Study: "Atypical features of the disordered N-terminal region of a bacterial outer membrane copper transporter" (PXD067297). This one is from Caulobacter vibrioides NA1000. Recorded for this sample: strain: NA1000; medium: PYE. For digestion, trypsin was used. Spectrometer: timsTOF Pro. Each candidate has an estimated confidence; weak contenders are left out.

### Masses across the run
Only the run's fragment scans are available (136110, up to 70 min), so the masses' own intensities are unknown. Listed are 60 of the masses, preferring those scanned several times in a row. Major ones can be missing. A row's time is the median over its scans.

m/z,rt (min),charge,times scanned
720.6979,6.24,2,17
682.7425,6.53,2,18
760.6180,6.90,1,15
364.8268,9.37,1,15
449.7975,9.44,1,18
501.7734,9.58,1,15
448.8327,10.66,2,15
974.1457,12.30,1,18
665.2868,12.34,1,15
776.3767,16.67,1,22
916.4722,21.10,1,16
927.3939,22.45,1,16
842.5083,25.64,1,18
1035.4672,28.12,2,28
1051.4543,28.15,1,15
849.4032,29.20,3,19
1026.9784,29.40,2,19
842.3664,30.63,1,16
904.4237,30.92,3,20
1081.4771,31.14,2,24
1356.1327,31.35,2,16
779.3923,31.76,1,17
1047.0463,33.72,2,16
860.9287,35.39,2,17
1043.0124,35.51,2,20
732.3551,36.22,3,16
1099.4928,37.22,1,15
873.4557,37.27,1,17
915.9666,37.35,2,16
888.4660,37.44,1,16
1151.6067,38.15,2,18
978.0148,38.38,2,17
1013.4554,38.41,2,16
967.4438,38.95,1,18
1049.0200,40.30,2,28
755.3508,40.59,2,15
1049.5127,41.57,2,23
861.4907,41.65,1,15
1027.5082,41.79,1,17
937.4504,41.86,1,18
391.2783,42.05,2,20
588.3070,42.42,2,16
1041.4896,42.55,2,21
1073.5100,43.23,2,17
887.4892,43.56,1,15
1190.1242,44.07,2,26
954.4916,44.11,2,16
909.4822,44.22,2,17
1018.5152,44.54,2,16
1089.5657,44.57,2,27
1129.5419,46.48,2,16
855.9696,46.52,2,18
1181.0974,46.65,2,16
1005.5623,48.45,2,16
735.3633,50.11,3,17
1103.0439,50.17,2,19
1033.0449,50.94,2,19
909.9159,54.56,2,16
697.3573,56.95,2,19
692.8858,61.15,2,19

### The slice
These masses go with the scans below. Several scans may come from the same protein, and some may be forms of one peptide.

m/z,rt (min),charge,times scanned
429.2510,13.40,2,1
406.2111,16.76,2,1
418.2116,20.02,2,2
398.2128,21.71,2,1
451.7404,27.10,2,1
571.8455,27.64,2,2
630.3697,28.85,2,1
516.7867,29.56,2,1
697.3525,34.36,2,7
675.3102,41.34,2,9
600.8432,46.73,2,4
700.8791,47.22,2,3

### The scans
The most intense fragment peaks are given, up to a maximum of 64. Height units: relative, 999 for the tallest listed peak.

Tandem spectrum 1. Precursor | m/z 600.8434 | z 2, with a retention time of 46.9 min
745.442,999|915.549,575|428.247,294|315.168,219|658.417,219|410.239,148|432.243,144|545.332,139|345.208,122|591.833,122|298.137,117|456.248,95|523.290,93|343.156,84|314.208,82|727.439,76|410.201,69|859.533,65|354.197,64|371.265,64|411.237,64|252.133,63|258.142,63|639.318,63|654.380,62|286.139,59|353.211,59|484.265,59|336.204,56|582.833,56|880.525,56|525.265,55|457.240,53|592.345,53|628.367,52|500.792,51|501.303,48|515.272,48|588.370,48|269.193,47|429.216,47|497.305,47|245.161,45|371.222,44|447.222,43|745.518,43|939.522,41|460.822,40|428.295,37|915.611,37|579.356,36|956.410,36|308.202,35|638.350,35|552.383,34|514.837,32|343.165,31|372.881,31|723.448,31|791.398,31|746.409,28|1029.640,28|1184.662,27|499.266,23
Assigned peaks:
m/z 345.208: y3 +TPK
m/z 432.243: y4 +S
m/z 545.332: y5 +L
m/z 658.417: y6 +I
m/z 745.442: y7 +S
m/z 915.549: y9 +GI
m/z 286.139: b3 +N[Deamidated]GL
m/z 343.165: b4 +G
m/z 456.248: b5 +I
m/z 727.439: y7-H2O
m/z 525.265: b6-H2O
m/z 638.350: b7-H2O
m/z 939.522: b10-H2O
m/z 258.142: a3
m/z 315.168: a4
m/z 428.247: a5
m/z 591.833: precursor-H2O(2+)
m/z 314.208: internal ISI
Peptide matches: {"N[Deamidated]GLGISILSTPK": "firm"}
Source protein: Small ribosomal subunit protein uS8 (rpsH, B8H4E8)

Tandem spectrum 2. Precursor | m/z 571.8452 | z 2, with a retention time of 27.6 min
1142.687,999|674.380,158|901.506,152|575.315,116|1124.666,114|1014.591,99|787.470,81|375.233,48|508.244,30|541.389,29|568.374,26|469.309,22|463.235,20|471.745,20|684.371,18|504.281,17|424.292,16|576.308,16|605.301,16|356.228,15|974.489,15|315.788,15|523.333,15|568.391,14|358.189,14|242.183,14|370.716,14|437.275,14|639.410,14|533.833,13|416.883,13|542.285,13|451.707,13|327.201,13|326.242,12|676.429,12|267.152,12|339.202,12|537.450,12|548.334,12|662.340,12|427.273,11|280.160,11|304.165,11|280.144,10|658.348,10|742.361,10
Assigned peaks:
m/z 375.233: y3 +SIR
m/z 504.281: y4 +Q[Deamidated]
m/z 575.315: y5 +A
m/z 674.380: y6 +V
m/z 787.470: y7 +L
m/z 901.506: y8 +N
m/z 1014.591: y9 +L
m/z 242.183: b2 +KL
m/z 356.228: b3 +N
m/z 469.309: b4 +L
m/z 568.374: b5 +V
m/z 639.410: b6 +A
m/z 339.202: b3-NH3
m/z 1142.687: precursor
m/z 327.201: internal NLV
Peptide matches: {"KLNLVAQ[Deamidated]SIR": "firm"}
Source protein: Large ribosomal subunit protein uL22 (rplV, Q9A8U8)

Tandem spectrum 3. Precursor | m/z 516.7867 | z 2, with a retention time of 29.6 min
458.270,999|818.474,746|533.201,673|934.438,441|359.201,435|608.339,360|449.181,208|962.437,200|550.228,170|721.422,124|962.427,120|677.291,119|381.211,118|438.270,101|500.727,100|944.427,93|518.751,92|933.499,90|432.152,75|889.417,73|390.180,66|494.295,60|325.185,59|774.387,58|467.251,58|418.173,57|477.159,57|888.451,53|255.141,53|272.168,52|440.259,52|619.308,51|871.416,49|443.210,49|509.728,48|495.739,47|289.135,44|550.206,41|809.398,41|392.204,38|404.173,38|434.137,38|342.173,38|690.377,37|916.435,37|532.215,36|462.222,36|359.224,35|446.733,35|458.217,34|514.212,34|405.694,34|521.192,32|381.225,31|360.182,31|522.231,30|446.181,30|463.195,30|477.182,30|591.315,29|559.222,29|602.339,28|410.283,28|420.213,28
Assigned peaks:
m/z 381.211: y3 +YAK
m/z 494.295: y4 +I
m/z 608.339: y5 +N
m/z 721.422: y6 +I
m/z 818.474: y7 +P
m/z 933.499: y8 +D
m/z 467.251: y8(2+)
m/z 591.315: y5-NH3
m/z 325.185: internal PIN
m/z 438.270: internal PINI
Peptide matches: {"VDPINIYAK": "firm"}
Source protein: YnbE-like lipoprotein (CCNA_03666, A0A0H3CDP7)

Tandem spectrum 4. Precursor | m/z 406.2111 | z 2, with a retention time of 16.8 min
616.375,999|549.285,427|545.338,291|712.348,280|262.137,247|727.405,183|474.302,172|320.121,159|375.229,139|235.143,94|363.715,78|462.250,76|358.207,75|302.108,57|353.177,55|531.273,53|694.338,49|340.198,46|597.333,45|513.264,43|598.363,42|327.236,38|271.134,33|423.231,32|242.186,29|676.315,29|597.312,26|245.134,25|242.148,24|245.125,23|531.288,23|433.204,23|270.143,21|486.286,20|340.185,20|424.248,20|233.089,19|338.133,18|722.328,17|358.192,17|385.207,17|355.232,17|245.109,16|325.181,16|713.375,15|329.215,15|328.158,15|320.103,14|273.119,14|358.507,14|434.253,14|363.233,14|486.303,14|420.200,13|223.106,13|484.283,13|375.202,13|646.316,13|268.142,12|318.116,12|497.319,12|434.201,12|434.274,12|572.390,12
Assigned peaks:
m/z 262.137: y2 +KD
m/z 375.229: y3 +I
m/z 462.250: y4 +S
m/z 549.285: y5 +S
m/z 712.348: y6 +Y
m/z 245.109: y2-NH3
m/z 358.192: y3-NH3
m/z 531.273: y5-H2O
m/z 694.338: y6-H2O
m/z 245.125: b2-H2O
m/z 235.143: a2
m/z 320.121: internal YSS-H2O
m/z 329.215: internal SIK
m/z 338.133: internal YSS
Peptide matches: {"VYSSIKD": "firm"}
Source protein: Small ribosomal subunit protein uS8 (rpsH, B8H4E8)

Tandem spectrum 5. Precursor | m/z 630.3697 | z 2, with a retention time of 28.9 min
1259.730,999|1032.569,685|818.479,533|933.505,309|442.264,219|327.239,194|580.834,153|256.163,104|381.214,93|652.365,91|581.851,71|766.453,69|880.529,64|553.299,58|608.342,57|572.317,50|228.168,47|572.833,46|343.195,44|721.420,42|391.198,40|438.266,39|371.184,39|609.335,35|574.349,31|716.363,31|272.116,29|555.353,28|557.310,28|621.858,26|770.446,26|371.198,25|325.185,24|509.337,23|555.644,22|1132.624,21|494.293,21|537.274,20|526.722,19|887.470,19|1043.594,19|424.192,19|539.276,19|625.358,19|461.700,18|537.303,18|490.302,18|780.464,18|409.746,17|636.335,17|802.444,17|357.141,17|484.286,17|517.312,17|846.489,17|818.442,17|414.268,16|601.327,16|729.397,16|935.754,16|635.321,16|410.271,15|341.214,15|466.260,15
Compared with scan 3, this peptide measures about 227.17 Da heavier. Shared peaks include scan 3's y3, y4, y5, y6, y7 and y8. Shifted by that mass, divided by the ion's charge: scan 3's y8(2+) to 580.834 (y10(2+) here).
Assigned peaks:
m/z 381.214: y3 +YAK
m/z 494.293: y4 +I
m/z 608.342: y5 +N
m/z 721.420: y6 +I
m/z 818.479: y7 +P
m/z 409.746: y7(2+)
m/z 933.505: y8 +D
m/z 1032.569: y9 +V
m/z 580.834: y10(2+) +K
m/z 228.168: b2 +VK
m/z 327.239: b3 +V
m/z 442.264: b4 +D
m/z 766.453: b7 +PIN
m/z 557.310: b10(2+) +IYA
m/z 572.317: y10-NH3(2+)
m/z 414.268: a4
m/z 621.858: precursor-NH3(2+)
m/z 1259.730: precursor
m/z 325.185: internal PIN
m/z 343.195: internal KVD
m/z 391.198: internal NIY
Peptide matches: {"VKVDPINIYAK": "firm"}
Source protein: YnbE-like lipoprotein (CCNA_03666, A0A0H3CDP7)

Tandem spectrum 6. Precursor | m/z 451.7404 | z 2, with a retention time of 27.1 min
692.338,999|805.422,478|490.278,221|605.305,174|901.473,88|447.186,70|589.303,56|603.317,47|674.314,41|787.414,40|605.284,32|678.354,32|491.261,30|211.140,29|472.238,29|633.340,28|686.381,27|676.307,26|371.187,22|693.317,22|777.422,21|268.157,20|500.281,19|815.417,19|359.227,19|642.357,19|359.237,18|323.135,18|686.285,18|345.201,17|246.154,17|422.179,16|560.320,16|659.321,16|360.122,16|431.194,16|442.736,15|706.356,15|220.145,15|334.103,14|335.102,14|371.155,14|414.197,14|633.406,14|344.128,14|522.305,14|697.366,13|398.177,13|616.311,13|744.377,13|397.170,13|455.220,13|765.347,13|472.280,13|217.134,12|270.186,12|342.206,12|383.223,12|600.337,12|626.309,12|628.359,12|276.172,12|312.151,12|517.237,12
Assigned peaks:
m/z 246.154: y2 +AR
m/z 359.237: y3 +I
m/z 490.278: y4 +M
m/z 605.305: y5 +D
m/z 692.338: y6 +S
m/z 805.422: y7 +L
m/z 211.140: b2 +PL
m/z 342.206: y3-NH3
m/z 674.314: y6-H2O
m/z 787.414: y7-H2O
m/z 442.736: precursor-H2O(2+)
m/z 334.103: internal SDM
m/z 431.194: internal DMIA
m/z 447.186: internal LSDM
Peptide matches: {"PLSDMIAR": "firm"}
Source protein: Small ribosomal subunit protein uS8 (rpsH, B8H4E8)

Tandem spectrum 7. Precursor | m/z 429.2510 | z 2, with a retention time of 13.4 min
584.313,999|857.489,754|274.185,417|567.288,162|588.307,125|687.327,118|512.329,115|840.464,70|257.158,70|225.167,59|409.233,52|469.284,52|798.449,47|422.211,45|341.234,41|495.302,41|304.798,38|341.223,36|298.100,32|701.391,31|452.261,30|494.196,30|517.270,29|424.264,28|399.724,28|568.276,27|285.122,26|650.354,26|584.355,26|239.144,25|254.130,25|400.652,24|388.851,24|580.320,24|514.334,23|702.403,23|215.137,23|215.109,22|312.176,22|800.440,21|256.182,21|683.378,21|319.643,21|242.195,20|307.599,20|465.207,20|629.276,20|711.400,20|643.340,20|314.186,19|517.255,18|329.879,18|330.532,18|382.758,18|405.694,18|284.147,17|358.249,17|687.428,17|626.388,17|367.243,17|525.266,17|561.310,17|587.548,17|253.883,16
Assigned peaks:
m/z 274.185: y2 +VR
m/z 517.270: y4 +QD
m/z 588.307: y5 +A
m/z 701.391: y6 +I
m/z 469.284: b4
m/z 584.313: b5 +D
m/z 683.378: b6 +V
m/z 257.158: y2-NH3
m/z 452.261: b4-NH3
m/z 567.288: b5-NH3
m/z 284.147: b5-NH3(2+)
m/z 242.195: a2
m/z 857.489: precursor
Peptide matches: {"RIAQDVR": "firm"}
Source protein: Large ribosomal subunit protein uL22 (rplV, Q9A8U8)

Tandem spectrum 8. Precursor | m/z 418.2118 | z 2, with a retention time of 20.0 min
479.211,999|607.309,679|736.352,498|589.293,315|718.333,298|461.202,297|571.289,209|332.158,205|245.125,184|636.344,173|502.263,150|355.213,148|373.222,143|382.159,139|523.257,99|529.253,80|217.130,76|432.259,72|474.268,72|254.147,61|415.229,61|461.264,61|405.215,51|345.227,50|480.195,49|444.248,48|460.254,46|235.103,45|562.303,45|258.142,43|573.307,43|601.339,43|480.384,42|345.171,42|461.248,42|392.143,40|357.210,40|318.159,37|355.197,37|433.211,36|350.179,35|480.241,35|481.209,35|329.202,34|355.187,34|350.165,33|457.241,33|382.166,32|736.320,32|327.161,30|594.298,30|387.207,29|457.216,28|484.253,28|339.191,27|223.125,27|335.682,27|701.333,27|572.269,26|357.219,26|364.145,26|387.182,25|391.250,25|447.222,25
Assigned peaks:
m/z 382.159: y3 +FSE
m/z 479.211: y4 +P
m/z 607.309: y5 +K
m/z 736.352: y6 +E
m/z 357.210: b3 +VEK
m/z 601.339: b5 +PF
m/z 364.145: y3-H2O
m/z 461.202: y4-H2O
m/z 589.293: y5-H2O
m/z 718.333: y6-H2O
m/z 335.682: b6-H2O(2+)
m/z 245.125: internal PF
m/z 258.142: internal EK
m/z 332.158: internal PFS
m/z 355.197: internal EKP
m/z 373.222: internal KPF
m/z 460.254: internal KPFS
m/z 502.263: internal EKPF
Peptide matches: {"VEKPFSE": "good"}
Source protein: Large ribosomal subunit protein uL22 (rplV, Q9A8U8)

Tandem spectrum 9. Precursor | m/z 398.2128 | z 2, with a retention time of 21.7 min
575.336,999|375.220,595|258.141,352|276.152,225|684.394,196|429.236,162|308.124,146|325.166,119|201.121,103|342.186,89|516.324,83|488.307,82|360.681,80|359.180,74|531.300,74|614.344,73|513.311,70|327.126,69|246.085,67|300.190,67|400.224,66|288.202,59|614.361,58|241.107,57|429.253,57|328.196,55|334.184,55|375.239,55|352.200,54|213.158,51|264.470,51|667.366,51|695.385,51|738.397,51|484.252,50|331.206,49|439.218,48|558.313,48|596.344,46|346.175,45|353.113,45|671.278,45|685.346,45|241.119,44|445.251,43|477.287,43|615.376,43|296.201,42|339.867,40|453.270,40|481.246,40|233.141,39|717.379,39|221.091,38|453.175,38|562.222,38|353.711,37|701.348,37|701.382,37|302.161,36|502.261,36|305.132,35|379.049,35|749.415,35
Assigned peaks:
m/z 276.152: y2 +EK
m/z 375.220: y3 +V
m/z 488.307: y4 +L
m/z 575.336: y5 +S
m/z 738.397: y6 +Y
m/z 221.091: b2 +GY
m/z 308.124: b3 +S
m/z 258.141: y2-H2O
m/z 558.313: y5-NH3
m/z 502.261: b5-H2O
m/z 201.121: internal SL
m/z 213.158: internal LV
m/z 300.190: internal SLV
Peptide matches: {"GYSLVEK": "firm"}
Source protein: Small ribosomal subunit protein uS8 (rpsH, B8H4E8)

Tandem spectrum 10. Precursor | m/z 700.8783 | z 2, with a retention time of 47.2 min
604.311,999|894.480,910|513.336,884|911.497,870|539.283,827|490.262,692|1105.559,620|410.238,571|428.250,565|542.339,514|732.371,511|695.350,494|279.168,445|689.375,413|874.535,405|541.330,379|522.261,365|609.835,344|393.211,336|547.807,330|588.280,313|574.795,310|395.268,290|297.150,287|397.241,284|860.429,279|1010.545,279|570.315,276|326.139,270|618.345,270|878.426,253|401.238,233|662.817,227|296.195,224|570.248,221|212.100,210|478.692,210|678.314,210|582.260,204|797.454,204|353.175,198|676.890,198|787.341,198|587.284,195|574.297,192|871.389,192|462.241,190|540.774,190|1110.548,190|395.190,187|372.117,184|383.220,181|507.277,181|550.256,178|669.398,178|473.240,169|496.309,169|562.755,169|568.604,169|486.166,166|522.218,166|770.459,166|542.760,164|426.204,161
Assigned peaks:
m/z 279.168: y2 +LF
m/z 393.211: y3 +N
m/z 490.262: y4 +P
m/z 604.311: y5 +N
m/z 732.371: y6 +Q
m/z 860.429: y7 +Q
m/z 428.250: b4
m/z 541.330: b5 +I
m/z 669.398: b6 +Q
m/z 797.454: b7 +Q
m/z 911.497: b8 +N
m/z 473.240: y4-NH3
m/z 587.284: y5-NH3
m/z 297.150: b3-H2O
m/z 410.238: b4-H2O
m/z 894.480: b8-NH3
m/z 1105.559: b10-NH3
Peptide matches: {"VQSLIQQNPNLF": "firm"}
Source protein: YnbE-like lipoprotein (CCNA_03666, A0A0H3CDP7)

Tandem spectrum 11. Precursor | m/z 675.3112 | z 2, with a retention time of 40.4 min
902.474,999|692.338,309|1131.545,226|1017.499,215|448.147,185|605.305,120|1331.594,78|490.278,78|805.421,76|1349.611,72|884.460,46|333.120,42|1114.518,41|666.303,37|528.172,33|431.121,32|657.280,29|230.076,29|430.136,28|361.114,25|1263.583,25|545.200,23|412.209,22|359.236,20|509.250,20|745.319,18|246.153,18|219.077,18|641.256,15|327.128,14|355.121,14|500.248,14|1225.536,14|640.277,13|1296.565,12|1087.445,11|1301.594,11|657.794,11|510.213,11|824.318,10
Against scan 6, the neutral mass is about 447.14 Da heavier. Shared peaks include scan 6's y2, y3, y4, y5, y6 and y7.
Assigned peaks:
m/z 246.153: y2 +AR
m/z 359.236: y3 +I
m/z 490.278: y4 +M
m/z 605.305: y5 +D
m/z 692.338: y6 +S
m/z 805.421: y7 +L
m/z 902.474: y8 +P
m/z 1017.499: y9 +D
m/z 509.250: y9(2+)
m/z 1131.545: y10 +N
m/z 219.077: b2 +SM
m/z 333.120: b3 +N
m/z 448.147: b4 +D
m/z 545.200: b5 +P
m/z 745.319: b7 +LS
m/z 884.460: y8-H2O
m/z 500.248: y9-H2O(2+)
m/z 1114.518: y10-NH3
m/z 430.136: b4-H2O
m/z 431.121: b4-NH3
m/z 528.172: b5-NH3
m/z 640.277: b6-H2O
m/z 641.256: b6-NH3
m/z 1087.445: b10-NH3
m/z 666.303: precursor-H2O(2+)
m/z 1349.611: precursor
m/z 230.076: internal ND
m/z 327.128: internal NDP
m/z 361.114: internal MND
Peptide matches: {"SMNDPLSDMIAR": "firm"}
Source protein: Small ribosomal subunit protein uS8 (rpsH, B8H4E8)

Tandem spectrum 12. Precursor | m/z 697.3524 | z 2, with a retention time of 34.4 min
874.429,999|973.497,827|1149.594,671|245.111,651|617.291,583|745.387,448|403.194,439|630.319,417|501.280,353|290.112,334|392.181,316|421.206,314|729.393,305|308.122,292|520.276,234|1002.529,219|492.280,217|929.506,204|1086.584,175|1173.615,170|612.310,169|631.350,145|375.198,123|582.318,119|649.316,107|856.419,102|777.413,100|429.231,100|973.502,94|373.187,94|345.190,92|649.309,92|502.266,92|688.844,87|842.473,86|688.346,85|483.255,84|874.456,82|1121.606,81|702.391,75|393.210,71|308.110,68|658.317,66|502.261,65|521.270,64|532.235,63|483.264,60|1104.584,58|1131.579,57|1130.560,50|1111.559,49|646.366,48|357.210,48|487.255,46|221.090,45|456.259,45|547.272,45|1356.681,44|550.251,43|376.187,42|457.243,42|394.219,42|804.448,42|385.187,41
Compared with scan 9, this peptide measures about 598.28 Da heavier. Recurring here: that scan's b2 and b3. Shifted by that mass: scan 9's y2 to 874.429 (y8 here), y3 to 973.497 (y9 here), y4 to 1086.584 (y10 here), y5 to 1173.615 (y11 here).
Assigned peaks:
m/z 245.111: y2 +PE
m/z 392.181: y3 +F
m/z 617.291: y6 +PGA
m/z 745.387: y7 +K
m/z 874.429: y8 +E
m/z 973.497: y9 +V
m/z 487.255: y9(2+)
m/z 1086.584: y10 +L
m/z 1173.615: y11 +S
m/z 221.090: b2 +GY
m/z 308.122: b3 +S
m/z 421.206: b4 +L
m/z 520.276: b5 +V
m/z 649.316: b6 +E
m/z 777.413: b7 +K
m/z 874.456: b8 +P
m/z 1002.529: b10 +GA
m/z 1149.594: b11 +F
m/z 856.419: y8-H2O
m/z 290.112: b3-H2O
m/z 403.194: b4-H2O
m/z 502.266: b5-H2O
m/z 457.243: b9-H2O(2+)
m/z 1131.579: b11-H2O
m/z 393.210: a4
m/z 492.280: a5
m/z 688.346: precursor-H2O(2+)
m/z 688.844: precursor-NH3(2+)
m/z 357.210: internal VEK
m/z 373.187: internal PGAF
m/z 429.231: internal SLVE
Peptide matches: {"GYSLVEKPGAFPE": "firm"}
Source protein: Small ribosomal subunit protein uS8 (rpsH, B8H4E8)

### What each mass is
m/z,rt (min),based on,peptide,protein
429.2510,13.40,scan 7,RIAQDVR,rplV
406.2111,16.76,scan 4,VYSSIKD,rpsH
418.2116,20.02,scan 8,VEKPFSE,rplV
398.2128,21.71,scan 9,GYSLVEK,rpsH
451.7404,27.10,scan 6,PLSDMIAR,rpsH
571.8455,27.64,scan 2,KLNLVAQ[Deamidated]SIR,rplV
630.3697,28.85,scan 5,VKVDPINIYAK,YnbE-like lipoprotein (A0A0H3CDP7)
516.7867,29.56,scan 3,VDPINIYAK,YnbE-like lipoprotein (A0A0H3CDP7)
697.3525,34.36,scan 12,GYSLVEKPGAFPE,rpsH
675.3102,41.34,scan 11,SMNDPLSDMIAR,rpsH
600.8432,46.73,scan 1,N[Deamidated]GLGISILSTPK,rpsH
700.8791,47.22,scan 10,VQSLIQQNPNLF,YnbE-like lipoprotein (A0A0H3CDP7)

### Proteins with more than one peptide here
- Scans 1, 4, 6, 9, 11 and 12: 6 peptides of Small ribosomal subunit protein uS8 (rpsH, B8H4E8). These scans cover residues 2-13, 48-60, 87-93 and 99-110 of its 132 residues.
- Scans 2, 7 and 8: 3 peptides of Large ribosomal subunit protein uL22 (rplV, Q9A8U8). These scans cover residues 28-37, 54-60 and 108-114 of its 126 residues.
- Scans 3, 5 and 10: 3 peptides of YnbE-like lipoprotein (CCNA_03666, A0A0H3CDP7). These scans cover residues 27-37 and 50-61 of its 61 residues.